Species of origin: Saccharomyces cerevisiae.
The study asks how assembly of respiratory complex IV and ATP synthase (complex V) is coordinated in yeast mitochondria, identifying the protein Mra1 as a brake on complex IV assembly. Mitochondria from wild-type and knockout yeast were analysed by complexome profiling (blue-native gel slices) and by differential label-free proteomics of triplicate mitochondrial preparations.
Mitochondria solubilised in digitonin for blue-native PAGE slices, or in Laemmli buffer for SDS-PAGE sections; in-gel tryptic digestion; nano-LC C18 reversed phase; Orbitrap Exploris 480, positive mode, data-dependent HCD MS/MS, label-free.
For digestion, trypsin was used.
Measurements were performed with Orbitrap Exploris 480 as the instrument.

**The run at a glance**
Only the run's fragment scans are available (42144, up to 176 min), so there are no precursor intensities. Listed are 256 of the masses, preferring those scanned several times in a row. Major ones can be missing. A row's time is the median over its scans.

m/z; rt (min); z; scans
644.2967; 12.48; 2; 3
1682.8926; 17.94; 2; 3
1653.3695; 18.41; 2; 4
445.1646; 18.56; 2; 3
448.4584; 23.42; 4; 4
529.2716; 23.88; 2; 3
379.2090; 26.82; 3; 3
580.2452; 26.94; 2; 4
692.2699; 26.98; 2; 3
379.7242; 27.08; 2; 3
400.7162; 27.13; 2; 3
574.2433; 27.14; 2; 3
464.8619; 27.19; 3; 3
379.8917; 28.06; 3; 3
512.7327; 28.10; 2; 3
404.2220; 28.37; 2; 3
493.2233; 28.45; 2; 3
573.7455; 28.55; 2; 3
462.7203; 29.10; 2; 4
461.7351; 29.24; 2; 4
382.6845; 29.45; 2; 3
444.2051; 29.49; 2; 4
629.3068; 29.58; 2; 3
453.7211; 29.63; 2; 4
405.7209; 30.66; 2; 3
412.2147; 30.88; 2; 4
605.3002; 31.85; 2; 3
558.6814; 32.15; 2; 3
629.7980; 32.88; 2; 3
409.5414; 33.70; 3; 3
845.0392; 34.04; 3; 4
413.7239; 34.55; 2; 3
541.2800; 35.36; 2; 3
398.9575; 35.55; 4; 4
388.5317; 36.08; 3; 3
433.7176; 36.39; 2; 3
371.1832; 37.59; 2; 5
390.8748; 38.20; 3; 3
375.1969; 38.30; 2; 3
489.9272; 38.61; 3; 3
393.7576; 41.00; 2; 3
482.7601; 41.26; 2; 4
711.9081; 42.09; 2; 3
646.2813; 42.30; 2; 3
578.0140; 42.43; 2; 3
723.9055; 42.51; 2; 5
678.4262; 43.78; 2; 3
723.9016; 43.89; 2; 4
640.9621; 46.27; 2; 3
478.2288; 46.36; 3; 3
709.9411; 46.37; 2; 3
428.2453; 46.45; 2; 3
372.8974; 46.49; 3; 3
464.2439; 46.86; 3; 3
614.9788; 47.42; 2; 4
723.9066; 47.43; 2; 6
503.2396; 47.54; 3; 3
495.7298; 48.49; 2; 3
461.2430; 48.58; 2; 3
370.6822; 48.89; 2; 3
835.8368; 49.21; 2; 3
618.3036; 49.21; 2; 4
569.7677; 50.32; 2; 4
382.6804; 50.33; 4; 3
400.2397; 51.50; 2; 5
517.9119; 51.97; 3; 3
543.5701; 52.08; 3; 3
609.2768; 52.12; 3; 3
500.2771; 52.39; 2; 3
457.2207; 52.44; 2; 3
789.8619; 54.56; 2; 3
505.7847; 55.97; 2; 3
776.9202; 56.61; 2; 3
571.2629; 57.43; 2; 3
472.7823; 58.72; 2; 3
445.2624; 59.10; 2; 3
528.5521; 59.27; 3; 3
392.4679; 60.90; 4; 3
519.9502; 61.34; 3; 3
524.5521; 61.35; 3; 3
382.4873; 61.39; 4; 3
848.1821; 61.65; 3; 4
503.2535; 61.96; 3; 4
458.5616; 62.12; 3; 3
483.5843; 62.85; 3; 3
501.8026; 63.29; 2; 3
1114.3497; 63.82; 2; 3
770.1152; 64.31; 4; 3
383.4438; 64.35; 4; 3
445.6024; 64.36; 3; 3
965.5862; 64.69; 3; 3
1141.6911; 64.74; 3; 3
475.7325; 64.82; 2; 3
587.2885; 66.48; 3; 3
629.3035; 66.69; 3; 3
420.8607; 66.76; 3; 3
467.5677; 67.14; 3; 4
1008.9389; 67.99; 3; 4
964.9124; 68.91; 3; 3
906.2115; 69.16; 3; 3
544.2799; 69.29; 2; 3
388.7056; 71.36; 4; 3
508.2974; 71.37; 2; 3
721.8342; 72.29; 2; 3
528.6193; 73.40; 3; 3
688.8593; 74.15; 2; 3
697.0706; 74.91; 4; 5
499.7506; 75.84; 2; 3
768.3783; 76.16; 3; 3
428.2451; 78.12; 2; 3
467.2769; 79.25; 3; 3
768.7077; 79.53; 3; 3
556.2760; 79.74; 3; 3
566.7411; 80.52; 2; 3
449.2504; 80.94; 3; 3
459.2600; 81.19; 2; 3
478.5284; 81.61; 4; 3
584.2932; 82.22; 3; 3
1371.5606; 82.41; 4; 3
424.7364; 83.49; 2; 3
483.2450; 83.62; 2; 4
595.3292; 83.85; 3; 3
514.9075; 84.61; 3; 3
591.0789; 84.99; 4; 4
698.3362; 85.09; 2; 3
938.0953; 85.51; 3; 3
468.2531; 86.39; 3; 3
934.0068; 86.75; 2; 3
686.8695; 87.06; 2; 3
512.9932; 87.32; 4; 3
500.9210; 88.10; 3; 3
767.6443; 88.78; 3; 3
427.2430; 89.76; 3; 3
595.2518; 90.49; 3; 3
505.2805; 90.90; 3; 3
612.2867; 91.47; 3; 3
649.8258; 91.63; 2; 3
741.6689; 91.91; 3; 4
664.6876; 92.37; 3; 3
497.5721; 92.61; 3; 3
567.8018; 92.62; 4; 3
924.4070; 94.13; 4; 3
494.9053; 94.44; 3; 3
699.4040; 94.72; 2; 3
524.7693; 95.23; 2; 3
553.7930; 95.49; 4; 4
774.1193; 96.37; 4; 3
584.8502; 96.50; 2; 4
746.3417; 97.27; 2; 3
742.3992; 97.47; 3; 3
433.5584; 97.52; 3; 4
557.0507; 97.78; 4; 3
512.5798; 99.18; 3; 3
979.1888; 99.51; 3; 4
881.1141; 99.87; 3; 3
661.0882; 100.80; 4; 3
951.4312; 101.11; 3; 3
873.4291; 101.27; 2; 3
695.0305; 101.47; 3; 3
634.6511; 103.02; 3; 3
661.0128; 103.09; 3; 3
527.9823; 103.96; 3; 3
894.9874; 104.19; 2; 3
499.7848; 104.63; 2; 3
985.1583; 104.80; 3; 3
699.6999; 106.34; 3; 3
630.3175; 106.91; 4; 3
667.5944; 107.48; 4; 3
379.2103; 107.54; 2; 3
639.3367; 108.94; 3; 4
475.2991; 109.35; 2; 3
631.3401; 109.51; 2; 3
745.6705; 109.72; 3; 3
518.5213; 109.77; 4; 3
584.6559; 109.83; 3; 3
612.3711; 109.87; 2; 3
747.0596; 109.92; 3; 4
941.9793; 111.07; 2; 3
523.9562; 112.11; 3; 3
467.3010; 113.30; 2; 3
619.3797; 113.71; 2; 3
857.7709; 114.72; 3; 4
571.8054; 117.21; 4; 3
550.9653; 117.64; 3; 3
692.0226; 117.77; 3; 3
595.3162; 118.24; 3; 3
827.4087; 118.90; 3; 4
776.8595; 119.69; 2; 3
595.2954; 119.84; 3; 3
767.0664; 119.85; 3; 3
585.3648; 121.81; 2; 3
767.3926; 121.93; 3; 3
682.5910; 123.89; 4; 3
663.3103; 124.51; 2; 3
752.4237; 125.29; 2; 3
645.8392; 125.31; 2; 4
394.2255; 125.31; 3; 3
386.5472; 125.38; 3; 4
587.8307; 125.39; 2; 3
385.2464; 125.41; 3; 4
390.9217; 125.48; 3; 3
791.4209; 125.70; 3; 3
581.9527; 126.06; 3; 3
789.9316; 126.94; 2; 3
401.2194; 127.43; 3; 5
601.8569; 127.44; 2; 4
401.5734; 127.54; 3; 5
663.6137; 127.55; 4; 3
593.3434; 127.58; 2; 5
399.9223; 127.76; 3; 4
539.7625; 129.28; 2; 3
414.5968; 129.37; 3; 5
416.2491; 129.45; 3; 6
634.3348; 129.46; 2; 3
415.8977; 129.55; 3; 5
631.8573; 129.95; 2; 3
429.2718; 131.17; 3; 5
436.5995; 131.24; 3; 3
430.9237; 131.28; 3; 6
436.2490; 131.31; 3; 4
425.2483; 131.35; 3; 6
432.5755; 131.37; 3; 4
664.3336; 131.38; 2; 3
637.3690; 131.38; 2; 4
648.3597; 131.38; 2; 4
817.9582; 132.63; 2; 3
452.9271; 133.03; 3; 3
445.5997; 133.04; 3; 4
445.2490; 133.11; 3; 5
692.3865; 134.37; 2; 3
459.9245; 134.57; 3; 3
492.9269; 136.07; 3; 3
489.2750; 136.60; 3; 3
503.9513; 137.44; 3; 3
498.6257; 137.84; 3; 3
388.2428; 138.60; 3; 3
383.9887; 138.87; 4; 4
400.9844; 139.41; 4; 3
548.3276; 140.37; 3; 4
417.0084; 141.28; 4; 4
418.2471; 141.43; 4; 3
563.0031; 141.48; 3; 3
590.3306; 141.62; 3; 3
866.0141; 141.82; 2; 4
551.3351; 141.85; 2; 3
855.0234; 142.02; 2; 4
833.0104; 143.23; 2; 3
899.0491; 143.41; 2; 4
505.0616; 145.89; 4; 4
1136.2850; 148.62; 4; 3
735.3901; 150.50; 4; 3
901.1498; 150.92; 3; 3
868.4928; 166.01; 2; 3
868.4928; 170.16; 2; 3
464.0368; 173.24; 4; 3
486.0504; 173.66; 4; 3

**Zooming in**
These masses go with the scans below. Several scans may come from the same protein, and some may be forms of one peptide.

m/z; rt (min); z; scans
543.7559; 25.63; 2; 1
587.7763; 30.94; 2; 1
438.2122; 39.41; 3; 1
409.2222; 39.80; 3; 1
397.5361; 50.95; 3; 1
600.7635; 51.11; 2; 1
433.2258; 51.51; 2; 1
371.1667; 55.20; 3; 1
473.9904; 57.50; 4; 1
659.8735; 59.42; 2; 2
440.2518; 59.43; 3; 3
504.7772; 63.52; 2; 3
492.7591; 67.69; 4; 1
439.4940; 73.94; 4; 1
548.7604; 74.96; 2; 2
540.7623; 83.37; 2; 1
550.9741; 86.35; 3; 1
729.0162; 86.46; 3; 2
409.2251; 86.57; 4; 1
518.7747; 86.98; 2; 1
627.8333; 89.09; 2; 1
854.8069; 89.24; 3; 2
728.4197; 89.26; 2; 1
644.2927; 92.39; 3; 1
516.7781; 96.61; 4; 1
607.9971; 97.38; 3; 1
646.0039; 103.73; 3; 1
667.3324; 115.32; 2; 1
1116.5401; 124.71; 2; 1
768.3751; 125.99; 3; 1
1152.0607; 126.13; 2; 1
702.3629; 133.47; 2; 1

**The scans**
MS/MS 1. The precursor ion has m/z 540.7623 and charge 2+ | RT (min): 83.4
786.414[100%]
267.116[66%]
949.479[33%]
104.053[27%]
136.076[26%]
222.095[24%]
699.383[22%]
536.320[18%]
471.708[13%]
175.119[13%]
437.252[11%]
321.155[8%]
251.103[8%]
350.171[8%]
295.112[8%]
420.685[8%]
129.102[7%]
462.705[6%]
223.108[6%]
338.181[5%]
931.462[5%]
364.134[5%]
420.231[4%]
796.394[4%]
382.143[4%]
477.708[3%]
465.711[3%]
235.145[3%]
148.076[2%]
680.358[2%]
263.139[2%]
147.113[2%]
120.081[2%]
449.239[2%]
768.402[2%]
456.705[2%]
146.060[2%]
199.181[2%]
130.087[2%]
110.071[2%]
Ranked matches:
1. MYSYVVYR, 0.99
Protein: Plasma membrane ATPase 1 (PMA1, P05030) (or a close relative)
Identified fragments:
- imm. M, 104.053
- imm. Y, 136.076
- y1, 175.119
- internal YS-CO, 223.108
- internal YV-CO, 235.145
- internal YS, 251.103
- internal YV, 263.139
- a2, 267.116
- b2, 295.112
- y2-NH3, 321.155
- y2, 338.181
- internal SYV, 350.171
- b3-H2O, 364.134
- b3, 382.143
- y3, 437.252
- internal SYVV, 449.239
- y4, 536.320
- y5, 699.383
- y6-H2O, 768.402
- y6, 786.414
- y7-H2O, 931.462
- y7, 949.479

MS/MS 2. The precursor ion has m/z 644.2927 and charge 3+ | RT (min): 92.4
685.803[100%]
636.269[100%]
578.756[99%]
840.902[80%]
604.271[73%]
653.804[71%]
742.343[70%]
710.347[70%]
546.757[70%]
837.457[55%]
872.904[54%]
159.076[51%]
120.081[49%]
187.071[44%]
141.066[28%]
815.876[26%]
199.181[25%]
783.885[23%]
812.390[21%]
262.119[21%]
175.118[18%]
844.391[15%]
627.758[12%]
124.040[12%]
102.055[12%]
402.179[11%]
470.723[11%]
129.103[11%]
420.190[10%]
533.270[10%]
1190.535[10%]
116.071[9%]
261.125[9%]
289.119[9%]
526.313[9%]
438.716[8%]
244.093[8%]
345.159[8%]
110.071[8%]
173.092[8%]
Ranked matches:
1. GEGGFLVN[+0.9840]SEGERFM[+15.9949]ER, 0.99
Protein: Succinate dehydrogenase [ubiquinone] flavoprotein subunit, mitochondrial (SDH1, Q00711)
Identified fragments:
- imm. E, 102.055
- imm. F, 120.081
- a2, 159.076
- y1, 175.118
- b2, 187.071
- b3, 244.093
- internal GGF, 262.119
- y7-CH4SO++, 438.716
- y7++, 470.723
- y9-CH4SO++, 546.757
- y9++, 578.756
- y10-CH4SO++, 604.271
- y10-NH3++, 627.758
- y10++, 636.269
- y11-CH4SO++, 653.804
- y11++, 685.803
- y12-CH4SO++, 710.347
- y12++, 742.343
- y13-CH4SO++, 783.885
- y14-CH4SO++, 812.390
- y13++, 815.876
- y15-CH4SO++, 840.902
- y14++, 844.391
- y15++, 872.904

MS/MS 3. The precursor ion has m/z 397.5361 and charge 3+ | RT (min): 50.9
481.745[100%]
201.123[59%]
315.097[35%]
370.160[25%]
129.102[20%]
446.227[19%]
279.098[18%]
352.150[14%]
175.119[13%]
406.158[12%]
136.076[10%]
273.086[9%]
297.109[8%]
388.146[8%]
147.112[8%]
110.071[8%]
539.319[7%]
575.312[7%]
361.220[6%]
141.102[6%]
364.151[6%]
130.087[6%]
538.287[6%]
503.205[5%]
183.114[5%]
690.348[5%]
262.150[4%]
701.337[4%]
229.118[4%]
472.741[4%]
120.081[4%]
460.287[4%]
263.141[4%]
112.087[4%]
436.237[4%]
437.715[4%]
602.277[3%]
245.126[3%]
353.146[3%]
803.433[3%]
Ranked matches:
1. DLAC[+57.0215]RDVVSR, 0.99
Protein: Succinate dehydrogenase [ubiquinone] flavoprotein subunit, mitochondrial (SDH1, Q00711)
Identified fragments:
- imm. R-NH3, 112.087
- y1, 175.119
- a2, 201.123
- b2, 229.118
- y2-NH3, 245.126
- y2, 262.150
- y3, 361.220
- y7-NH3++, 437.715
- y7++, 446.227
- y4, 460.287
- y8-H2O++, 472.741
- y8++, 481.745
- internal AC[+57.0215]RD, 503.205
- y9++, 538.287
- y5, 575.312

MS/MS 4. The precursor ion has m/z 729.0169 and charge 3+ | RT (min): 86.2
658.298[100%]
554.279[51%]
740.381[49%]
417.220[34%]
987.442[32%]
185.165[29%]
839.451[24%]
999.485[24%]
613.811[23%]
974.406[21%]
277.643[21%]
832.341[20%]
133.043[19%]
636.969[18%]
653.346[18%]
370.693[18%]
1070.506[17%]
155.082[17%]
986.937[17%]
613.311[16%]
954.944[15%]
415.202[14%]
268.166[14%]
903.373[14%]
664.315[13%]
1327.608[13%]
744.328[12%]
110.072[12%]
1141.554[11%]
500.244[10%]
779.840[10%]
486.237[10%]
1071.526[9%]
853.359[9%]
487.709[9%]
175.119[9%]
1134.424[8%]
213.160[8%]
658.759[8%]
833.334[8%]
Ranked matches:
1. VIPGLM[+15.9949]AC[+57.0215]GEAAC[+57.0215]VSVHGANR, 0.99
Protein: Succinate dehydrogenase [ubiquinone] flavoprotein subunit, mitochondrial (SDH1, Q00711) (or a close relative)
Identified fragments:
- imm. H, 110.072
- imm. C(cam), 133.043
- internal PG, 155.082
- y1, 175.119
- a2, 185.165
- b2, 213.160
- internal IPG, 268.166
- y5++, 277.643
- y7++, 370.693
- internal PGLM[+15.9949], 415.202
- y4, 417.220
- internal PGLM[+15.9949]A, 486.237
- y9++, 500.244
- y5, 554.279
- y6, 653.346
- y19+++, 658.298
- y13++, 664.315
- y7, 740.381
- y14++, 744.328
- y15++, 779.840
- y8, 839.451
- y16++, 853.359
- y19-CH4SO++, 954.944
- y19++, 986.937
- y19++ isotope, 987.442
- y9, 999.485
- y10, 1070.506
- y11, 1141.554
- y13, 1327.608

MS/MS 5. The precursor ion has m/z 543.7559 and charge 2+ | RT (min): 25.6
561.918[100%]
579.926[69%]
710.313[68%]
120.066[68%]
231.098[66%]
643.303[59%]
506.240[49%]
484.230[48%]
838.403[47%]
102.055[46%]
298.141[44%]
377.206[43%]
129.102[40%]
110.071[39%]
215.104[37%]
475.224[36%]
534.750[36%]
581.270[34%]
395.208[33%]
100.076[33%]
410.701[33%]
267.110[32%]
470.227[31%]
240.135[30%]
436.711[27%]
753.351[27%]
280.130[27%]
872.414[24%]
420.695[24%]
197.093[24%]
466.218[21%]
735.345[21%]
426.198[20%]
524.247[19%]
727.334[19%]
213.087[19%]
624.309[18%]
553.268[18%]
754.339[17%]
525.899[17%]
Ranked matches:
1. [+27.9949]-VSTQHEKET, 0.90
Protein: Plasma membrane ATPase 1 (PMA1, P05030)
Identified fragments:
- a1, 100.076
- y1-H2O, 102.055
- imm. H, 110.071
- y1, 120.066
- b2-H2O, 197.093
- b2, 215.104
- y2-H2O, 231.098
- internal HE, 267.110
- b3-H2O, 298.141
- y3, 377.206
- internal HEK, 395.208
- b7-H2O++, 410.701
- b4-H2O, 426.198
- y7++, 436.711
- b8-H2O++, 475.224
- b8++, 484.230
- internal HEKE, 524.247
- prec-H2O++, 534.750
- b5, 581.270
- y5, 643.303
- b6, 710.313
- y6-H2O, 753.351
- y6-NH3, 754.339
- b7, 838.403
- y7, 872.414

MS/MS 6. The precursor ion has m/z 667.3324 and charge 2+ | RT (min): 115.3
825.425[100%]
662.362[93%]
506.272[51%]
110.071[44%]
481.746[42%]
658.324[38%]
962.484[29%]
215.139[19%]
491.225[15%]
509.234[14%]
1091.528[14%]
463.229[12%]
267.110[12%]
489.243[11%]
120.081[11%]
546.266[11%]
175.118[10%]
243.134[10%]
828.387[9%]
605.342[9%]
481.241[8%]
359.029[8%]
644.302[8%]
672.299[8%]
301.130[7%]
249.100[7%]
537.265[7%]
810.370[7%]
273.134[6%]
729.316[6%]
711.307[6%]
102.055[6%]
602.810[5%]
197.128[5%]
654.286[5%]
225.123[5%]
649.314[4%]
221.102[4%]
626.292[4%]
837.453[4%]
Ranked matches:
1. ELEHYGVPFSR, 0.99
Protein: Succinate dehydrogenase [ubiquinone] flavoprotein subunit, mitochondrial (SDH1, Q00711)
Identified fragments:
- a1, 102.055
- imm. H, 110.071
- imm. F, 120.081
- y1, 175.118
- internal VP, 197.128
- a2, 215.139
- b2-H2O, 225.123
- b2, 243.134
- internal EH-H2O, 249.100
- internal EH, 267.110
- internal HY-CO, 273.134
- internal HY, 301.130
- b8++, 463.229
- a4, 481.241
- y8++, 481.746
- y4-NH3, 489.243
- b4-H2O, 491.225
- y4, 506.272
- b4, 509.234
- y9-H2O++, 537.265
- y9++, 546.266
- y10++, 602.810
- y5, 605.342
- a5, 644.302
- b5-H2O, 654.286
- prec-H2O++, 658.324
- y6, 662.362
- b5, 672.299
- b6-H2O, 711.307
- b6, 729.316
- b7-H2O, 810.370
- y7, 825.425
- b7, 828.387
- y8, 962.484
- y9, 1091.528

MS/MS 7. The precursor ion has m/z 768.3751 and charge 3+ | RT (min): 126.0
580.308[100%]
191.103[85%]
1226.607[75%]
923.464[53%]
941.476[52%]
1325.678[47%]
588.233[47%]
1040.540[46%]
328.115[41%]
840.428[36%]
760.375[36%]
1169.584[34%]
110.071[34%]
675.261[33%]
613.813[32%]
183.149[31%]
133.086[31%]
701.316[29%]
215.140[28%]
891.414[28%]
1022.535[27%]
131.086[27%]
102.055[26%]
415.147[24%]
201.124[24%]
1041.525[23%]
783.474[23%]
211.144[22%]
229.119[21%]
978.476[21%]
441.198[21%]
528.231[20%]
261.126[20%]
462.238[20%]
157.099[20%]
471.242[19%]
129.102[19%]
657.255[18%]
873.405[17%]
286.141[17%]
Ranked matches:
1. LSLHEPYTVEGVSPDDLM[+15.9949]LTA, 0.95
Protein: Plasma membrane ATPase 1 (PMA1, P05030) (or a close relative)
Identified fragments:
- imm. E, 102.055
- imm. H, 110.071
- internal GV-CO, 129.102
- internal GV, 157.099
- y2, 191.103
- b2, 201.124
- internal LT, 215.140
- internal VE, 229.119
- internal PY, 261.126
- internal VEG, 286.141
- internal PDD, 328.115
- internal SPDD, 415.147
- internal PDDL, 441.198
- b8-H2O++, 462.238
- b8++, 471.242
- b5, 580.308
- internal PDDLM[+15.9949], 588.233
- b11++, 613.813
- internal PDDLM[+15.9949]L, 701.316
- b7, 840.428
- y8-H2O, 873.405
- y8, 891.414
- b8-H2O, 923.464
- b8, 941.476
- b9-H2O, 1022.535
- b9, 1040.540
- b10, 1169.584
- b11, 1226.607
- b12, 1325.678

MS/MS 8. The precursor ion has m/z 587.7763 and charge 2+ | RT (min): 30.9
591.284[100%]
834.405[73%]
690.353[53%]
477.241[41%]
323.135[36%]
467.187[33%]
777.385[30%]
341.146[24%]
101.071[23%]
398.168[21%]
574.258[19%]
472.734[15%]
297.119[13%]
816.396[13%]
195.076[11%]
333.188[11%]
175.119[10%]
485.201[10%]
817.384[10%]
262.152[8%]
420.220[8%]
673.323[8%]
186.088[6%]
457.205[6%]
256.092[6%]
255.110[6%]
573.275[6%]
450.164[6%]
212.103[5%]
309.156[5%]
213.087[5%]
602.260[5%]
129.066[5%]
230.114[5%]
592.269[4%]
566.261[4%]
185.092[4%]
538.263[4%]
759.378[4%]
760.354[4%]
Ranked matches:
1. [-17.0265]-QTQGSVNGSASR, 0.99
Protein: Succinate dehydrogenase [ubiquinone] flavoprotein subunit, mitochondrial (SDH1, Q00711)
Identified fragments:
- imm. Q, 101.071
- y1, 175.119
- a2, 185.092
- internal QG, 186.088
- b2-H2O, 195.076
- internal TQ-H2O, 212.103
- b2, 213.087
- internal TQ, 230.114
- y2, 262.152
- b3-H2O, 323.135
- y3, 333.188
- b3, 341.146
- b4, 398.168
- y4, 420.220
- a5, 457.205
- b5-H2O, 467.187
- y10-H2O++, 472.734
- y5, 477.241
- b5, 485.201
- b6-H2O, 566.261
- y6-H2O, 573.275
- y6-NH3, 574.258
- y6, 591.284
- y7-NH3, 673.323
- y7, 690.353
- y8-H2O, 759.378
- y8-NH3, 760.354
- y8, 777.385
- y9-H2O, 816.396
- y9-NH3, 817.384
- y9, 834.405

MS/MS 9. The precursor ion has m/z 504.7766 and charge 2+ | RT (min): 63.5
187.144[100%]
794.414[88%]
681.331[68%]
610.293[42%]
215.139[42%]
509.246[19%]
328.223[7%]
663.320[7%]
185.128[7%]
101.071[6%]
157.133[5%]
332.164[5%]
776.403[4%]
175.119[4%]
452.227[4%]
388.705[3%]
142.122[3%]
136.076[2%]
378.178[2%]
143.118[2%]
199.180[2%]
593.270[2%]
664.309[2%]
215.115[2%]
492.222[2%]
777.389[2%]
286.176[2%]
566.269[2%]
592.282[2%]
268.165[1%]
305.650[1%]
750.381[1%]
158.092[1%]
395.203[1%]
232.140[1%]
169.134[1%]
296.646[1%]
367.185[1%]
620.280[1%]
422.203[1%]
Ranked matches:
1. TIIATGGYGR, 0.99
Protein: Succinate dehydrogenase [ubiquinone] flavoprotein subunit, mitochondrial (SDH1, Q00711)
Identified fragments:
- imm. Y, 136.076
- internal IA-CO, 157.133
- y1-NH3, 158.092
- y1, 175.119
- internal IA, 185.128
- a2, 187.144
- y2-NH3, 215.115
- b2, 215.139
- y2, 232.140
- internal IAT-H2O, 268.165
- internal IAT, 286.176
- y6-H2O++, 296.646
- y6++, 305.650
- b3, 328.223
- y7-H2O++, 332.164
- y3-NH3, 378.178
- y8-H2O++, 388.705
- y3, 395.203
- y4, 452.227
- y5-NH3, 492.222
- y5, 509.246
- y6-H2O, 592.282
- y6-NH3, 593.270
- y6, 610.293
- y7-H2O, 663.320
- y7-NH3, 664.309
- y7, 681.331
- y8-H2O, 776.403
- y8-NH3, 777.389
- y8, 794.414

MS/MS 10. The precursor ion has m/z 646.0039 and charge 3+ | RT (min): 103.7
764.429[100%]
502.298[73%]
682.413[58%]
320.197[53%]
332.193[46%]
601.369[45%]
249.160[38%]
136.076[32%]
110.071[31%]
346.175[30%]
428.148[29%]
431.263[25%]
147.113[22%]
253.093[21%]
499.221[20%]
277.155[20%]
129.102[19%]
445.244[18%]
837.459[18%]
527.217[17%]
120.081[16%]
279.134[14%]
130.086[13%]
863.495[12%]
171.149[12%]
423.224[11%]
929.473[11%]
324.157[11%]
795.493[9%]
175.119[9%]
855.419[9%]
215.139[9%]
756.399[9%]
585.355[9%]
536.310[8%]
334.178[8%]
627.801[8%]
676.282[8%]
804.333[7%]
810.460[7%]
Ranked matches:
1. DHM[+15.9949]YLQLSHLPPEVLK, 0.90
Protein: Succinate dehydrogenase [ubiquinone] flavoprotein subunit, mitochondrial (SDH1, Q00711)
Identified fragments:
- imm. H, 110.071
- y1-H2O, 129.102
- y1-NH3, 130.086
- imm. Y, 136.076
- y1, 147.113
- b2, 253.093
- internal PPE, 324.157
- internal PPEV, 423.224
- internal PPEVL, 536.310
- y5, 585.355
- b10++, 627.801
- b5, 676.282
- y6, 682.413
- y7, 795.493
- b6, 804.333

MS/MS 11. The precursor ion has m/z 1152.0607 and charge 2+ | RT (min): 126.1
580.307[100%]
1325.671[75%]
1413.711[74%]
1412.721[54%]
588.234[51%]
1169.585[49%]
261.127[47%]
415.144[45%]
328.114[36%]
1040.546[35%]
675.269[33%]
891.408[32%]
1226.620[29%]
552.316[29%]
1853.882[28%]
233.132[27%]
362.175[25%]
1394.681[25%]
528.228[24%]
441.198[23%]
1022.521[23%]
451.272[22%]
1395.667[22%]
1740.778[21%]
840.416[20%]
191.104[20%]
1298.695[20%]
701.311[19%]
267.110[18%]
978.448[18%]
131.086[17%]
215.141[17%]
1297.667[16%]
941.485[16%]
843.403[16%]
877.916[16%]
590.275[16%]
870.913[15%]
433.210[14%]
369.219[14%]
Same neutral mass as scan 7, at another charge and at about the same time. Recurring here: that scan's b7, b8, b9, b10, b11, b12, y2 and y8.
Ranked matches:
1. LSLHEPYTVEGVSPDDLM[+15.9949]LTA, 0.98
Protein: Plasma membrane ATPase 1 (PMA1, P05030) (or a close relative)
Identified fragments:
- y2, 191.104
- internal LT, 215.141
- internal LM[+15.9949]-CO, 233.132
- internal LM[+15.9949], 261.127
- internal HE, 267.110
- internal PDD, 328.114
- internal PYT, 362.175
- internal SPDD, 415.144
- y4-H2O, 433.210
- internal PDDL, 441.198
- b4, 451.272
- a5, 552.316
- b5, 580.307
- internal PDDLM[+15.9949], 588.234
- b7, 840.416
- y8, 891.408
- b8, 941.485
- y9, 978.448
- b9-H2O, 1022.521
- b9, 1040.546
- b10, 1169.585
- b11, 1226.620
- b12, 1325.671
- b13-H2O, 1394.681
- b13, 1412.721

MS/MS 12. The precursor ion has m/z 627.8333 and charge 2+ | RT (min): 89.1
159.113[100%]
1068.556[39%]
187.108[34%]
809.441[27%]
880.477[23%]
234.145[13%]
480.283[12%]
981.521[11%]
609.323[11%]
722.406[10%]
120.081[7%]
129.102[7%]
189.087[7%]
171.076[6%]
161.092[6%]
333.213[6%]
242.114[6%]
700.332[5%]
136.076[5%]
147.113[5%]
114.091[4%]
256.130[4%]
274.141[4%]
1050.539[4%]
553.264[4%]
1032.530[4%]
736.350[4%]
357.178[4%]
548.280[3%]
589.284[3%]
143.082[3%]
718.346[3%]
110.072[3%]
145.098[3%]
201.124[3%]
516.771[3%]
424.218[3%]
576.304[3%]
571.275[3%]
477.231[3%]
Ranked matches:
1. SVSTASLEFVSK, 0.99
Protein: Carnitine O-acetyltransferase, mitochondrial (CAT2, P32796)
Identified fragments:
- imm. F, 120.081
- y1-H2O, 129.102
- y1, 147.113
- a2, 159.113
- internal ST-CO, 161.092
- internal ST-H2O, 171.076
- b2, 187.108
- internal ST, 189.087
- internal SL, 201.124
- y2, 234.145
- b3-H2O, 256.130
- b3, 274.141
- y3, 333.213
- b4-H2O, 357.178
- internal SLEF, 477.231
- y4, 480.283
- y5, 609.323
- y6, 722.406
- y7, 809.441
- y8, 880.477
- y9, 981.521
- y10-H2O, 1050.539
- y10, 1068.556

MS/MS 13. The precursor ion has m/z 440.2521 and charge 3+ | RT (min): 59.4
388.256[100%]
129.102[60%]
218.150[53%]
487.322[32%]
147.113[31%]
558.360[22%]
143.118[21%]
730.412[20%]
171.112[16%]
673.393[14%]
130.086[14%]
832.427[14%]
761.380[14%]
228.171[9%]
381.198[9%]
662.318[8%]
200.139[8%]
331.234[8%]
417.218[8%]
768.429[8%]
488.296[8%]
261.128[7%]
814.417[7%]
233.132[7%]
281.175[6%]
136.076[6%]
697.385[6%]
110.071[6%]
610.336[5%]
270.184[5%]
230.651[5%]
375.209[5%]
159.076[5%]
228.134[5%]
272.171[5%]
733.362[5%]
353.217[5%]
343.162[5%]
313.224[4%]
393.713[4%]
Ranked matches:
1. VKM[+15.9949]LTGDAVGIAK, 0.99
Protein: Plasma membrane ATPase 1 (PMA1, P05030)
Identified fragments:
- y1-H2O, 129.102
- y1-NH3, 130.086
- internal AV-CO, 143.118
- y1, 147.113
- internal TG, 159.076
- internal AV, 171.112
- y2-H2O, 200.139
- y2, 218.150
- internal AVG, 228.134
- b2, 228.171
- internal M[+15.9949]L-CO, 233.132
- internal M[+15.9949]L, 261.128
- internal VGI, 270.184
- y3-H2O, 313.224
- y3, 331.234
- internal GDAV, 343.162
- b3, 375.209
- b7++, 381.198
- y4, 388.256
- y5, 487.322
- b4, 488.296
- y6, 558.360
- y12++, 610.336
- y7, 673.393
- b7-CH4SO, 697.385
- y8, 730.412
- b7, 761.380
- b8-CH4SO, 768.429
- b8-H2O, 814.417
- b8, 832.427

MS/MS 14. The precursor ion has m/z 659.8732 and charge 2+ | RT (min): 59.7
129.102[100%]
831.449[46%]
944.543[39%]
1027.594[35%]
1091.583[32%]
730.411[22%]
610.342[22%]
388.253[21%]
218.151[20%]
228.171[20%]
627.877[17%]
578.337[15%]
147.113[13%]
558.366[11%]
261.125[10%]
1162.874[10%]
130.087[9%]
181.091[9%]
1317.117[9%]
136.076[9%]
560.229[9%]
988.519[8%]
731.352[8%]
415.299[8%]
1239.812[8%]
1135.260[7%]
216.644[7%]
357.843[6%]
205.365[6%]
Same neutral mass as scan 13, at another charge and at about the same time. The peaks in common include that scan's b2, y1, y2, y4, y6, y8 and y12++.
Ranked matches:
1. VKM[+15.9949]LTGDAVGIAK, 0.99
Protein: Plasma membrane ATPase 1 (PMA1, P05030)
Identified fragments:
- y1-H2O, 129.102
- y1-NH3, 130.087
- y1, 147.113
- y2, 218.151
- b2, 228.171
- y4, 388.253
- y6, 558.366
- y12++, 610.342
- prec-CH4SO++, 627.877
- y8, 730.411
- y10, 944.543
- b10, 988.519
- y11, 1091.583

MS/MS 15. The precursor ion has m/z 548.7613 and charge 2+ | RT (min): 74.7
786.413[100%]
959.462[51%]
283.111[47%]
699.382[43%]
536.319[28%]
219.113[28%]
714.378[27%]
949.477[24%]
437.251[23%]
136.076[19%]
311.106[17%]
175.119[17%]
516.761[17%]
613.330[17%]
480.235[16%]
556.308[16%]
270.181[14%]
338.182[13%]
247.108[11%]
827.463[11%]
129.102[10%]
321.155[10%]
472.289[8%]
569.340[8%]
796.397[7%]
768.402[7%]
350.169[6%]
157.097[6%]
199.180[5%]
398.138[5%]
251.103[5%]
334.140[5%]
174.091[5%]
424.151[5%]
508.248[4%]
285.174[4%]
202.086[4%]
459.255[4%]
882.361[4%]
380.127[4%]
Compared with scan 1, this peptide measures about 16.00 Da heavier. The peaks in common include scan 1's y1, y2, y3, y4, y5, y6 and y7. Moved by the same mass: scan 1's b2 to 311.106, b3 to 398.138.
Ranked matches:
1. M[+15.9949]YSYVVYR, 0.99
Protein: Plasma membrane ATPase 1 (PMA1, P05030) (or a close relative)
Identified fragments:
- imm. Y, 136.076
- y1, 175.119
- b2-CH4SO, 247.108
- internal YS, 251.103
- a2, 283.111
- b2, 311.106
- y2-NH3, 321.155
- b3-CH4SO, 334.140
- y2, 338.182
- internal SYV, 350.169
- b3-H2O, 380.127
- b3, 398.138
- y3, 437.251
- prec-CH4SO++, 516.761
- y4, 536.319
- y5, 699.382
- y6-H2O, 768.402
- y6, 786.413
- y7, 949.477
Likely also present: GVLLTGPPGTGK (2+), giving b2 157.097, b3 270.181, y5 459.255, y6 556.308, y7 613.330, y8 714.378, y9 827.463

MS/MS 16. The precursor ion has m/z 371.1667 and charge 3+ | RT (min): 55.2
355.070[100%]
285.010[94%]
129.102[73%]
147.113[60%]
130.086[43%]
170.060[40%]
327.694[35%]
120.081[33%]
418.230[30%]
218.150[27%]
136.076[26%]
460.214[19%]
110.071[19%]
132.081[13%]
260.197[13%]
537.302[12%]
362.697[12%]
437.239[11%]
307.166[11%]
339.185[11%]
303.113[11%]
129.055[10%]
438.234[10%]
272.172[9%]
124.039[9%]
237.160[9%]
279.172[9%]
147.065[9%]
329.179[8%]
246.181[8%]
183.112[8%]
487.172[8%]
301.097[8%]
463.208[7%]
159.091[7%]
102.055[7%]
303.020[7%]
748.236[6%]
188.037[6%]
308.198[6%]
Ranked matches:
1. WHM[+31.9898]YDTVK, 0.90
Protein: Succinate dehydrogenase [ubiquinone] flavoprotein subunit, mitochondrial (SDH1, Q00711)
Identified fragments:
- imm. H, 110.071
- y1-H2O, 129.102
- y1-NH3, 130.086
- imm. Y, 136.076
- y1, 147.113
- imm. W, 159.091
- y2, 246.181
- y7++, 463.208
- b3, 487.172

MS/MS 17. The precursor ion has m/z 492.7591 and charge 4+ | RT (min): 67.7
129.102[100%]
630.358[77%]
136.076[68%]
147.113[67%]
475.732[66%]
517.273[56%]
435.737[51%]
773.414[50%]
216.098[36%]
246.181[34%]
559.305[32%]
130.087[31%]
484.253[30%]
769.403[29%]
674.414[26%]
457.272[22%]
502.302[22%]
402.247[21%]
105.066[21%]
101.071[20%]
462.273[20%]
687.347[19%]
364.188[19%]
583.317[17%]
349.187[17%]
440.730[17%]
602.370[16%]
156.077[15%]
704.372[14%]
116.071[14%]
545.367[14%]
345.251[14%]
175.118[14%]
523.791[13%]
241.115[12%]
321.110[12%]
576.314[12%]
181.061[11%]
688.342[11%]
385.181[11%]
Ranked matches:
1. KYGLNQM[+15.9949]ADEKESLVVK, 0.99
Protein: Plasma membrane ATPase 1 (PMA1, P05030)
Identified fragments:
- imm. Q, 101.071
- y1-H2O, 129.102
- y1-NH3, 130.087
- imm. Y, 136.076
- y1, 147.113
- y2, 246.181
- y3, 345.251
- b3, 349.187
- y8-H2O++, 457.272
- b4, 462.273
- y9++, 523.791
- y5, 545.367
- y10++, 559.305
- b5, 576.314
- y6, 674.414
- b6-NH3, 687.347
- y12-NH3++, 688.342
- b6, 704.372

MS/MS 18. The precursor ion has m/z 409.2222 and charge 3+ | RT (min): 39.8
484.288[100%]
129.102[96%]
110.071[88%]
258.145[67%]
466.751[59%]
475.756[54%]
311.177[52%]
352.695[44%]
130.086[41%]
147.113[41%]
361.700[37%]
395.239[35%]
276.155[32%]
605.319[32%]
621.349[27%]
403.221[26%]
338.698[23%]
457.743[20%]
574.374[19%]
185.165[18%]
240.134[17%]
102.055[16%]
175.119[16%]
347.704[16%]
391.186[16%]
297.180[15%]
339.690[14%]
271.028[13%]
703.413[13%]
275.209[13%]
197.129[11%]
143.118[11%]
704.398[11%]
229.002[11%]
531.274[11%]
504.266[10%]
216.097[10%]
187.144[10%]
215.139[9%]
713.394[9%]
Ranked matches:
1. RVIDHTLDEK, 0.99
Protein: Succinate dehydrogenase [ubiquinone] flavoprotein subunit, mitochondrial (SDH1, Q00711)
Identified fragments:
- imm. E, 102.055
- imm. H, 110.071
- y1-H2O, 129.102
- y1-NH3, 130.086
- y1, 147.113
- internal TL-CO, 187.144
- internal TL-H2O, 197.129
- internal TL, 215.139
- y2-H2O, 258.145
- y2, 276.155
- b5++, 311.177
- b6-H2O++, 352.695
- b6++, 361.700
- y3, 391.186
- prec-H2O+++, 403.221
- b8-H2O++, 466.751
- b8++, 475.756
- b4, 484.288
- y4, 504.266
- b9-H2O++, 531.274
- y5, 605.319
- b5, 621.349

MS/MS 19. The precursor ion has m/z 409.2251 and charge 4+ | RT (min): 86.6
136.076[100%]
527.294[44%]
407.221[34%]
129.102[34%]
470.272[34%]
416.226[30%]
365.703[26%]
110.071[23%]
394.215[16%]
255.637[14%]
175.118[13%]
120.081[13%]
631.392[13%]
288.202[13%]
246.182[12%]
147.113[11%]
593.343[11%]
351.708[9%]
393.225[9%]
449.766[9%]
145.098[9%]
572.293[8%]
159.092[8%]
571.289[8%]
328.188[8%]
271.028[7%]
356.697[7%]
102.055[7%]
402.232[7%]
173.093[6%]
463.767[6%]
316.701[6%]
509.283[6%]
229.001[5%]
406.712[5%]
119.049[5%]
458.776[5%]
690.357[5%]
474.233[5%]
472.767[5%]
Ranked matches:
1. TGHALLHTLYGQ[-17.0265]ALR, 0.70
2. other, 0.30
Protein: Succinate dehydrogenase [ubiquinone] flavoprotein subunit, mitochondrial (SDH1, Q00711), if the peptide is right
Identified fragments:
- imm. H, 110.071
- imm. Y, 136.076
- y1, 175.118
- y5-NH3++, 255.637
- y2, 288.202
- b7-H2O++, 356.697
- b7++, 365.703
- b8-H2O++, 407.221
- b8++, 416.226
- b9-H2O++, 463.767
- y4, 470.272
- b9++, 472.767
- y5, 527.294
- b6, 593.343
- y6, 690.357

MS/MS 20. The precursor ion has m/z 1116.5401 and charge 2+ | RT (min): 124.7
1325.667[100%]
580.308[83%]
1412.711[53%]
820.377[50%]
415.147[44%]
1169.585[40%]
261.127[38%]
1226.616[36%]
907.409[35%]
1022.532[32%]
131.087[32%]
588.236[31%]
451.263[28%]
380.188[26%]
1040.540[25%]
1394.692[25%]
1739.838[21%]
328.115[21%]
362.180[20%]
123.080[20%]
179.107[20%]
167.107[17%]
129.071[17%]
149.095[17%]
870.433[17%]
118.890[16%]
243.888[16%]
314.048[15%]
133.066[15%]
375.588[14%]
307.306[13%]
Against scan 7, this peptide measures about 71.04 Da lighter. Shared peaks include scan 7's b5, b9, b10, b11 and b12. Moved by the same mass: scan 7's y8 to 820.377 (y7 here).
Ranked matches:
1. LSLHEPYTVEGVSPDDLM[+15.9949]LT, 0.90
Protein: Plasma membrane ATPase 1 (PMA1, P05030) (or a close relative)
Identified fragments:
- internal LM[+15.9949], 261.127
- internal PDD, 328.115
- y3-H2O, 362.180
- y3, 380.188
- internal SPDD, 415.147
- b4, 451.263
- b5, 580.308
- internal PDDLM[+15.9949], 588.236
- y7, 820.377
- y8, 907.409
- b9-H2O, 1022.532
- b9, 1040.540
- b10, 1169.585
- b11, 1226.616
- b12, 1325.667
- b13-H2O, 1394.692
- b13, 1412.711
- b16, 1739.838

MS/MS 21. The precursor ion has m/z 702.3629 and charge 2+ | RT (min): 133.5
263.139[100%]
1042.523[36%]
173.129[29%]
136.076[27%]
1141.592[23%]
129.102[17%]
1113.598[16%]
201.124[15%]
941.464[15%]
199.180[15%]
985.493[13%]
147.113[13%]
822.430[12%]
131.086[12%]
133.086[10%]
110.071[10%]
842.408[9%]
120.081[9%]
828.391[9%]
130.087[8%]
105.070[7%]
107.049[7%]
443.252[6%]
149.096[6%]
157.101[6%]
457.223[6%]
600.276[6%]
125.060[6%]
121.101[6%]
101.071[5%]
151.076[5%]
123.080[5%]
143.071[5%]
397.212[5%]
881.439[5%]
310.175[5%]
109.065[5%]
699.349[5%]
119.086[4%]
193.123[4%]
Ranked matches:
1. SIIELEHYGVPF, 0.99
Protein: Succinate dehydrogenase [ubiquinone] flavoprotein subunit, mitochondrial (SDH1, Q00711)
Identified fragments:
- imm. H, 110.071
- imm. F, 120.081
- imm. Y, 136.076
- a2, 173.129
- b2, 201.124
- y2, 263.139
- b4, 443.252
- internal HYGV, 457.223
- b7, 822.430
- b8, 985.493
- b9, 1042.523
- a10, 1113.598
- b10, 1141.592

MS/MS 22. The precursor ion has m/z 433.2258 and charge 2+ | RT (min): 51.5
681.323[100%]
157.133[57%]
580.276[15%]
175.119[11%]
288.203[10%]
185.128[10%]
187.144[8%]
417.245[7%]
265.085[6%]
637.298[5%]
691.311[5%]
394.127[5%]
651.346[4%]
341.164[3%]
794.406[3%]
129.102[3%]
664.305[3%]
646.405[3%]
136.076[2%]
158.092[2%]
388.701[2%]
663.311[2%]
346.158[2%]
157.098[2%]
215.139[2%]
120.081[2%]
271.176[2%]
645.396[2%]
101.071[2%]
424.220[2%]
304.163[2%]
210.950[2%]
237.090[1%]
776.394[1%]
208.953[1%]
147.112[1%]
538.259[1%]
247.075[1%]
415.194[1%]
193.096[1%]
Ranked matches:
1. AITM[+31.9898]EIR, 0.90
Protein: Succinate dehydrogenase [ubiquinone] flavoprotein subunit, mitochondrial (SDH1, Q00711) (or a close relative)
Identified fragments:
- a2, 157.133
- y1-NH3, 158.092
- y1, 175.119
- b2, 185.128
- internal IT-CO, 187.144
- internal IT, 215.139
- internal TM[+31.9898]-CO, 237.090
- internal TM[+31.9898]-H2O, 247.075
- internal TM[+31.9898], 265.085
- y2-NH3, 271.176
- y2, 288.203
- y5++, 341.164
- y6-H2O++, 388.701
- internal TM[+31.9898]E, 394.127
- y3, 417.245
- prec-H2O++, 424.220
- y4, 580.276
- y5-H2O, 663.311
- y5, 681.323
- y6-H2O, 776.394
- y6, 794.406

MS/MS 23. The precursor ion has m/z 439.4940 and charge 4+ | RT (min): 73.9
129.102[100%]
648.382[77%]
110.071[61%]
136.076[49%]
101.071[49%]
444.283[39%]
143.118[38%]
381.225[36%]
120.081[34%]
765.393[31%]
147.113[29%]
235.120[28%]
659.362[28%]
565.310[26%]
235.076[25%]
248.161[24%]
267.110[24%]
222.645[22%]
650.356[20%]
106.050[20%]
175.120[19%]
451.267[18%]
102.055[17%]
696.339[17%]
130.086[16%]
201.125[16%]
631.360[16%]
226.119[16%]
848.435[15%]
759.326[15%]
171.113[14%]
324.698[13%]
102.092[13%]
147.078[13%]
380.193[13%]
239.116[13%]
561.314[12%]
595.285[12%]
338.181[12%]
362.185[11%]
Ranked matches:
1. AVAHTVADTLQPGLPHK, 0.90
Protein: Succinate dehydrogenase [ubiquinone] flavoprotein subunit, mitochondrial (SDH1, Q00711)
Identified fragments:
- imm. Q, 101.071
- imm. H, 110.071
- y1-H2O, 129.102
- y1-NH3, 130.086
- a2, 143.118
- y1, 147.113
- b2, 171.113
- y6++, 324.698
- internal HTV, 338.181
- y3, 381.225
- b6-H2O, 561.314
- y6-NH3, 631.360
- y6, 648.382
- b7, 650.356
- b8, 765.393
- b9-H2O, 848.435

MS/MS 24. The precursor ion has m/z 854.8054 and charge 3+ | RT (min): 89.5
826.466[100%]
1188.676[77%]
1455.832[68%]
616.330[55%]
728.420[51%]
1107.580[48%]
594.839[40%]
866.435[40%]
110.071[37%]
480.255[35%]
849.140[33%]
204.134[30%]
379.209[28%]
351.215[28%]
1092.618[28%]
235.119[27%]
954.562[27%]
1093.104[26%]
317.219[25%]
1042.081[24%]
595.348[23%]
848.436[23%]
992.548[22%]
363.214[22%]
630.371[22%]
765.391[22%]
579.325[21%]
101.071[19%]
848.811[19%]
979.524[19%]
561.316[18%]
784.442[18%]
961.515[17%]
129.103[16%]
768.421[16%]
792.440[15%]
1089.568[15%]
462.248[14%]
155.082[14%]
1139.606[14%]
Relative to scan 23, this peptide measures about 807.45 Da heavier. Shared peaks include that scan's b8. Moved by the same mass, divided by the ion's charge: that scan's y1 to 954.562 (y9 here), y3 to 1188.676 (y11 here), y6 to 1455.832 (y14 here), y6++ to 728.420 (y14++ here).
Ranked matches:
1. AVAHTVADTLQPGLPHKPLPSDLGK, 0.99
Protein: Succinate dehydrogenase [ubiquinone] flavoprotein subunit, mitochondrial (SDH1, Q00711)
Identified fragments:
- imm. Q, 101.071
- imm. H, 110.071
- y1-H2O, 129.103
- internal PG, 155.082
- y2, 204.134
- internal PH, 235.119
- y3, 317.219
- a4, 351.215
- internal PHK, 363.214
- b4, 379.209
- b5-H2O, 462.248
- b5, 480.255
- b6-H2O, 561.316
- b6, 579.325
- y11++, 594.839
- y6, 616.330
- internal PGLPHK, 630.371
- y14++, 728.420
- b8, 765.391
- y15++, 792.440
- y8, 826.466
- b9-H2O, 848.436
- prec-H2O+++, 848.811
- prec-H2O+++ isotope, 849.140
- b9, 866.435
- y9, 954.562
- b10-H2O, 961.515
- b10, 979.524
- y19++, 992.548
- y20++, 1042.081
- b11-H2O, 1089.568
- b11, 1107.580
- y11, 1188.676
- y14, 1455.832

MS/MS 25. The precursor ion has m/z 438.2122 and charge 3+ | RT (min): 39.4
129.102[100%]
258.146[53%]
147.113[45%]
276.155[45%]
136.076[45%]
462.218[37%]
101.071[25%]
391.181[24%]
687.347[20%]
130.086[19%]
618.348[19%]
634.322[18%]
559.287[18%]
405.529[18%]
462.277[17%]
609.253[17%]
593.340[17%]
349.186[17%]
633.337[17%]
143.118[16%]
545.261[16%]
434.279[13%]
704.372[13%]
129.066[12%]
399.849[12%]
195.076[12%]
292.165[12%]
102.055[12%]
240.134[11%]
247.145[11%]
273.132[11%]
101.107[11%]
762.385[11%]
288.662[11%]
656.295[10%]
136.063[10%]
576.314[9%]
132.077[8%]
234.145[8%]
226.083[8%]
Against scan 17, the neutral mass is about 655.39 Da lighter. Recurring here: that scan's b3, b4, b5, b6 and y1.
Ranked matches:
1. KYGLNQM[+15.9949]ADEK, 0.99
Protein: Plasma membrane ATPase 1 (PMA1, P05030)
Identified fragments:
- imm. Q, 101.071
- a1, 101.107
- imm. E, 102.055
- y1-H2O, 129.102
- y1-NH3, 130.086
- imm. Y, 136.076
- y1, 147.113
- y2-H2O, 258.146
- y2, 276.155
- b5++, 288.662
- b2, 292.165
- b3, 349.186
- y3, 391.181
- a4, 434.279
- y4, 462.218
- b4, 462.277
- b5-NH3, 559.287
- b5, 576.314
- y5, 609.253
- b6-NH3, 687.347
- b6, 704.372

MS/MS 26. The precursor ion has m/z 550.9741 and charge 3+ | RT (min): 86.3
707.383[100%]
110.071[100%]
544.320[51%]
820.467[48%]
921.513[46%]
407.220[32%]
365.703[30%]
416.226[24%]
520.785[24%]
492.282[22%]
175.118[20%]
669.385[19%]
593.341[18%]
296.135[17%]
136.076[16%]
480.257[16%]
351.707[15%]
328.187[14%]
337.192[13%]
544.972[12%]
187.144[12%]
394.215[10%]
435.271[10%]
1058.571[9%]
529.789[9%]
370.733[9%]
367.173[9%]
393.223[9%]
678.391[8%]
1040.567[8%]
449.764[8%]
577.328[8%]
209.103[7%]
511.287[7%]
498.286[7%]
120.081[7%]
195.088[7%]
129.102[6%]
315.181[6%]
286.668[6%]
Ranked matches:
1. TGHALLHTLYGQALR, 0.99
Protein: Succinate dehydrogenase [ubiquinone] flavoprotein subunit, mitochondrial (SDH1, Q00711)
Identified fragments:
- imm. H, 110.071
- imm. Y, 136.076
- y1, 175.118
- internal GH, 195.088
- internal HA, 209.103
- b3, 296.135
- b7++, 365.703
- b4, 367.173
- b8-H2O++, 407.220
- b8++, 416.226
- internal HALL, 435.271
- b5, 480.257
- y13+++, 498.286
- y9-H2O++, 520.785
- y9++, 529.789
- y5, 544.320
- prec-H2O+++, 544.972
- y10-H2O++, 577.328
- b6, 593.341
- y12-H2O++, 669.385
- y12++, 678.391
- y6, 707.383
- y7, 820.467
- y8, 921.513
- y9-H2O, 1040.567
- y9, 1058.571

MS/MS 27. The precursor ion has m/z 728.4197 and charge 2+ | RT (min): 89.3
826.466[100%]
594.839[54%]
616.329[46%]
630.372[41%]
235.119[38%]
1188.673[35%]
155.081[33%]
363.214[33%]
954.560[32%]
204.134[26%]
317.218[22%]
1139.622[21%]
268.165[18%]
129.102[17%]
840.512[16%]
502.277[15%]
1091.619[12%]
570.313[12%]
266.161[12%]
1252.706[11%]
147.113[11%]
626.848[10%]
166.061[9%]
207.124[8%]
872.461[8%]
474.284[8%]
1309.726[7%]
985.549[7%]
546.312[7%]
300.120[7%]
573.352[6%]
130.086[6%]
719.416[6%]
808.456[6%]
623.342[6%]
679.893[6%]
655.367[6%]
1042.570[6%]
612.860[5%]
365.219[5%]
Relative to scan 24, the neutral mass is about 1106.57 Da lighter. Recurring here: scan 24's y2, y3, y6, y8, y9, y11 and y11++.
Ranked matches:
1. PGLPHKPLPSDLGK, 0.99
Protein: Succinate dehydrogenase [ubiquinone] flavoprotein subunit, mitochondrial (SDH1, Q00711)
Identified fragments:
- y1-H2O, 129.102
- y1-NH3, 130.086
- y1, 147.113
- b2, 155.081
- y2, 204.134
- internal PH-CO, 207.124
- internal PH, 235.119
- internal HK, 266.161
- b3, 268.165
- internal PSD, 300.120
- y3, 317.218
- internal PHK, 363.214
- b4, 365.219
- a5, 474.284
- b5, 502.277
- y10++, 546.312
- b11++, 570.313
- internal PHKPL, 573.352
- y11++, 594.839
- y6, 616.329
- internal PLPSDL, 623.342
- b6, 630.372
- b13++, 655.367
- y13++, 679.893
- prec-H2O++, 719.416
- y8-H2O, 808.456
- y8, 826.466
- b8, 840.512
- y9, 954.560
- y10, 1091.619
- b11, 1139.622
- y11, 1188.673
- b12, 1252.706
- b13, 1309.726

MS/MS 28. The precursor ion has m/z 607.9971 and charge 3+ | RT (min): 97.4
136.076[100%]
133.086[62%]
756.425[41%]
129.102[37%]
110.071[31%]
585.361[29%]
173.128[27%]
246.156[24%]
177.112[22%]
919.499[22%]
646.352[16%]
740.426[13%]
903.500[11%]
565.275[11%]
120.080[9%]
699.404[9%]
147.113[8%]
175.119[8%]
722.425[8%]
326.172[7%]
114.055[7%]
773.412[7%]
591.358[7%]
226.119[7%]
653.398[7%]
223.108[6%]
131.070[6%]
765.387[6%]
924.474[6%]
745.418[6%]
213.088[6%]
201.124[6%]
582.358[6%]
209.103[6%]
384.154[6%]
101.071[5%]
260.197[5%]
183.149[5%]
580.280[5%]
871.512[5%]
Ranked matches:
1. LKGPSVASYYGNPDILK, 0.99
Protein: Small ribosomal subunit protein mS33 (RSM27, P53305)
Identified fragments:
- y1-H2O, 129.102
- imm. Y, 136.076
- y1, 147.113
- internal PD, 213.088
- y2, 260.197
- internal PDI, 326.172
- internal YYG, 384.154
- b6, 582.358
- y5, 585.361
- b7, 653.398
- y6, 699.404
- b8-H2O, 722.425
- b8, 740.426
- y7, 756.425
- b9, 903.500

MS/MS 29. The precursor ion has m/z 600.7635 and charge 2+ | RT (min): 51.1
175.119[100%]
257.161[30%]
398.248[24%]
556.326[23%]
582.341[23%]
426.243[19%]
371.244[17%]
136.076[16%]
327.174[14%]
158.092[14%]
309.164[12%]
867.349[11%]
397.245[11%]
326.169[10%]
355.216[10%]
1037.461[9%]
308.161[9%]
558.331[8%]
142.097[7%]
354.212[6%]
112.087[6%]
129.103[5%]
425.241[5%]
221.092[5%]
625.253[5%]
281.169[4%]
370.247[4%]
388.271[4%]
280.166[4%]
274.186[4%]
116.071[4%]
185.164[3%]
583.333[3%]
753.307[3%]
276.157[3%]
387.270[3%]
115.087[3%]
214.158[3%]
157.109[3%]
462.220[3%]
Ranked matches:
1. YGLNQM[+31.9898]ADEK, 0.40
2. other, 0.60
Protein: Plasma membrane ATPase 1 (PMA1, P05030), if the peptide is right
Identified fragments:
- y1-H2O, 129.103
- imm. Y, 136.076
- b2, 221.092
- y2, 276.157
- y4, 462.220
- y5, 625.253
- y6, 753.307
- y7, 867.349
- y9, 1037.461

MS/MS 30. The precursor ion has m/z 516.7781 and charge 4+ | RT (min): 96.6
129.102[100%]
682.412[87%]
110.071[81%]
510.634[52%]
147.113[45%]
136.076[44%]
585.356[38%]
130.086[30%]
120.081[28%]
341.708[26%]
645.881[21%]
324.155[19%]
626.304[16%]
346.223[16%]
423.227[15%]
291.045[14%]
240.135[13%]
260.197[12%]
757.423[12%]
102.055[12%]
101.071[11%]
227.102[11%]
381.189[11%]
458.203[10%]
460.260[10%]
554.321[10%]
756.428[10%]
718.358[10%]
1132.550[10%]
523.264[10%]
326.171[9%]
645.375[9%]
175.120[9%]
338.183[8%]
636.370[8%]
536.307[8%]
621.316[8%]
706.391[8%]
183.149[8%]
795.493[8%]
Against scan 10, the neutral mass is about 128.09 Da heavier. The peaks in common include scan 10's y1, y5, y6 and y7. Shifted by that mass: scan 10's b2 to 381.189 (b3 here).
Ranked matches:
1. KDHM[+15.9949]YLQLSHLPPEVLK, 0.99
Protein: Succinate dehydrogenase [ubiquinone] flavoprotein subunit, mitochondrial (SDH1, Q00711)
Identified fragments:
- imm. Q, 101.071
- imm. E, 102.055
- imm. H, 110.071
- y1-H2O, 129.102
- y1-NH3, 130.086
- imm. Y, 136.076
- y1, 147.113
- b2-NH3, 227.102
- y2, 260.197
- internal PPE, 324.155
- internal PEV, 326.171
- internal LSH, 338.183
- y6++, 341.708
- b3, 381.189
- internal PPEV, 423.227
- b7-NH3++, 458.203
- b8++, 523.264
- internal PPEVL, 536.307
- y5, 585.356
- b10-H2O++, 626.304
- y6, 682.412
- y7, 795.493
- b9, 1132.550

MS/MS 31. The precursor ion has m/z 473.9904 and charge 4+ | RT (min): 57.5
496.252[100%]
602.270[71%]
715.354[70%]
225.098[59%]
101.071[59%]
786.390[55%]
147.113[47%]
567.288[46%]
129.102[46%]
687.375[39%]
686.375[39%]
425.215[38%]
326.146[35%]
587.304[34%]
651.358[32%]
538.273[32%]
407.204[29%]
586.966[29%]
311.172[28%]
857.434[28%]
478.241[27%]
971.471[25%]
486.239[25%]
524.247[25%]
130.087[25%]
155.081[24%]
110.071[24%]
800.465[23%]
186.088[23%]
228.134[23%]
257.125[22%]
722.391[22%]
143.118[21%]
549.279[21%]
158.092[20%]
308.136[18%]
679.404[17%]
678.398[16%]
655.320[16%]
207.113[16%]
Ranked matches:
1. SHTVAAQGGINAALGNM[+15.9949]HK, 0.99
Protein: Succinate dehydrogenase [ubiquinone] flavoprotein subunit, mitochondrial (SDH1, Q00711)
Identified fragments:
- imm. Q, 101.071
- imm. H, 110.071
- y1-H2O, 129.102
- y1-NH3, 130.087
- y1, 147.113
- internal QG-CO, 158.092
- internal QG, 186.088
- b2, 225.098
- internal IN, 228.134
- internal AQG, 257.125
- b3-H2O, 308.136
- b3, 326.146
- b4-H2O, 407.204
- b4, 425.215
- b5-H2O, 478.241
- y9++, 486.239
- b5, 496.252
- y5-CH4SO, 538.273
- b6-H2O, 549.279
- b6, 567.288
- y5, 602.270
- y6-CH4SO, 651.358
- y13-NH3++, 655.320
- y6, 715.354
- y7-CH4SO, 722.391
- y7, 786.390
- y8, 857.434
- y9, 971.471

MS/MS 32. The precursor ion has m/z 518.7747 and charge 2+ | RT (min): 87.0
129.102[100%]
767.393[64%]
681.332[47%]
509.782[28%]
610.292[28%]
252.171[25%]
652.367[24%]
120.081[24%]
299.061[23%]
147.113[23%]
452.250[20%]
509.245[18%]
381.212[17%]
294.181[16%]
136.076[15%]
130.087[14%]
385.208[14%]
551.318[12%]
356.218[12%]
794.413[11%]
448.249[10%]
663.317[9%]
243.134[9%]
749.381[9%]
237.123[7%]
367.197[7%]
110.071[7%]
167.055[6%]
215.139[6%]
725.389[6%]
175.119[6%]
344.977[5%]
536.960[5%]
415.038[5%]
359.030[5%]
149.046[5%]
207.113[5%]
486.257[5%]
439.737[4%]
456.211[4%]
Against scan 9, the neutral mass is about 28.00 Da heavier. Shared peaks include that scan's y1, y5, y6, y7 and y8. Moved by the same mass: that scan's b2 to 243.134, b3 to 356.218.
Ranked matches:
1. [+27.9949]-TIIATGGYGR, 0.85
2. other, 0.15
Protein: Succinate dehydrogenase [ubiquinone] flavoprotein subunit, mitochondrial (SDH1, Q00711)
Identified fragments:
- imm. Y, 136.076
- y1, 175.119
- a2, 215.139
- b2, 243.134
- b3, 356.218
- y5, 509.245
- y6, 610.292
- y7-H2O, 663.317
- y7, 681.332
- y8, 794.413

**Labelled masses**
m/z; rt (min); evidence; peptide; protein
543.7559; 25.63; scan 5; [+27.9949]-VSTQHEKET; PMA1
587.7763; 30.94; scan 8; [-17.0265]-QTQGSVNGSASR; SDH1
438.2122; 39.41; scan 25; KYGLNQM[+15.9949]ADEK; PMA1
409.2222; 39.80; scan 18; RVIDHTLDEK; SDH1
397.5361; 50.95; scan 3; DLAC[+57.0215]RDVVSR; SDH1
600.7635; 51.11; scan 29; YGLNQM[+31.9898]ADEK (only a guess); PMA1, if the peptide is right
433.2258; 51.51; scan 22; AITM[+31.9898]EIR; SDH1 (or a close relative)
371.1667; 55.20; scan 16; WHM[+31.9898]YDTVK; SDH1
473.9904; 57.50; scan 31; SHTVAAQGGINAALGNM[+15.9949]HK; SDH1
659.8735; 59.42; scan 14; VKM[+15.9949]LTGDAVGIAK; PMA1
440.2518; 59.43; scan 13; VKM[+15.9949]LTGDAVGIAK; PMA1
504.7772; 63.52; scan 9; TIIATGGYGR; SDH1
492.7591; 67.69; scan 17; KYGLNQM[+15.9949]ADEKESLVVK; PMA1
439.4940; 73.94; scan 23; AVAHTVADTLQPGLPHK; SDH1
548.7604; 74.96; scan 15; M[+15.9949]YSYVVYR; PMA1 (or a close relative)
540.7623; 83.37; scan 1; MYSYVVYR; PMA1 (or a close relative)
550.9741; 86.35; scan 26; TGHALLHTLYGQALR; SDH1
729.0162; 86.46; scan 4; VIPGLM[+15.9949]AC[+57.0215]GEAAC[+57.0215]VSVHGANR; SDH1 (or a close relative)
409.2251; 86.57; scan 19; TGHALLHTLYGQ[-17.0265]ALR (uncertain); SDH1, if the peptide is right
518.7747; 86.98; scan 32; [+27.9949]-TIIATGGYGR; SDH1
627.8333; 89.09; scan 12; SVSTASLEFVSK; CAT2
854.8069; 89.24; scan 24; AVAHTVADTLQPGLPHKPLPSDLGK; SDH1
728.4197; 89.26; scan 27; PGLPHKPLPSDLGK; SDH1
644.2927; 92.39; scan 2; GEGGFLVN[+0.9840]SEGERFM[+15.9949]ER; SDH1
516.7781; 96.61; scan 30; KDHM[+15.9949]YLQLSHLPPEVLK; SDH1
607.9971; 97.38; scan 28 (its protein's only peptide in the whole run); LKGPSVASYYGNPDILK; RSM27 (rests on one peptide)
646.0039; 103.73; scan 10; DHM[+15.9949]YLQLSHLPPEVLK; SDH1
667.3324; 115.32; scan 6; ELEHYGVPFSR; SDH1
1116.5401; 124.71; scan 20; LSLHEPYTVEGVSPDDLM[+15.9949]LT; PMA1 (or a close relative)
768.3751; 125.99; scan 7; LSLHEPYTVEGVSPDDLM[+15.9949]LTA; PMA1 (or a close relative)
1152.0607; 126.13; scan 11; LSLHEPYTVEGVSPDDLM[+15.9949]LTA; PMA1 (or a close relative)
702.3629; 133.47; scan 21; SIIELEHYGVPF; SDH1

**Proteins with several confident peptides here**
- Scans 1, 5, 7, 11, 13, 14, 15, 17, 20 and 25: 7 peptides of Plasma membrane ATPase 1 (PMA1, P05030). These scans cover residues 99-115, 388-408, 554-566, 688-695 and 910-918 of its 918 residues. 3 of the peptides could also come from a close relative. Scan 29 may belong here too.
- Scans 2, 3, 4, 6, 8, 9, 10, 16, 18, 21, 22, 23, 24, 26, 27, 30, 31 and 32: 17 peptides of Succinate dehydrogenase [ubiquinone] flavoprotein subunit, mitochondrial (SDH1, Q00711). These scans cover residues 29-40, 89-107, 112-119, 140-153, 187-201, 243-252, 304-320, 327-343, 352-368, 424-444, 459-483 and 619-628 of its 640 residues. 2 of the peptides could also come from a close relative. Scan 19 may belong here too.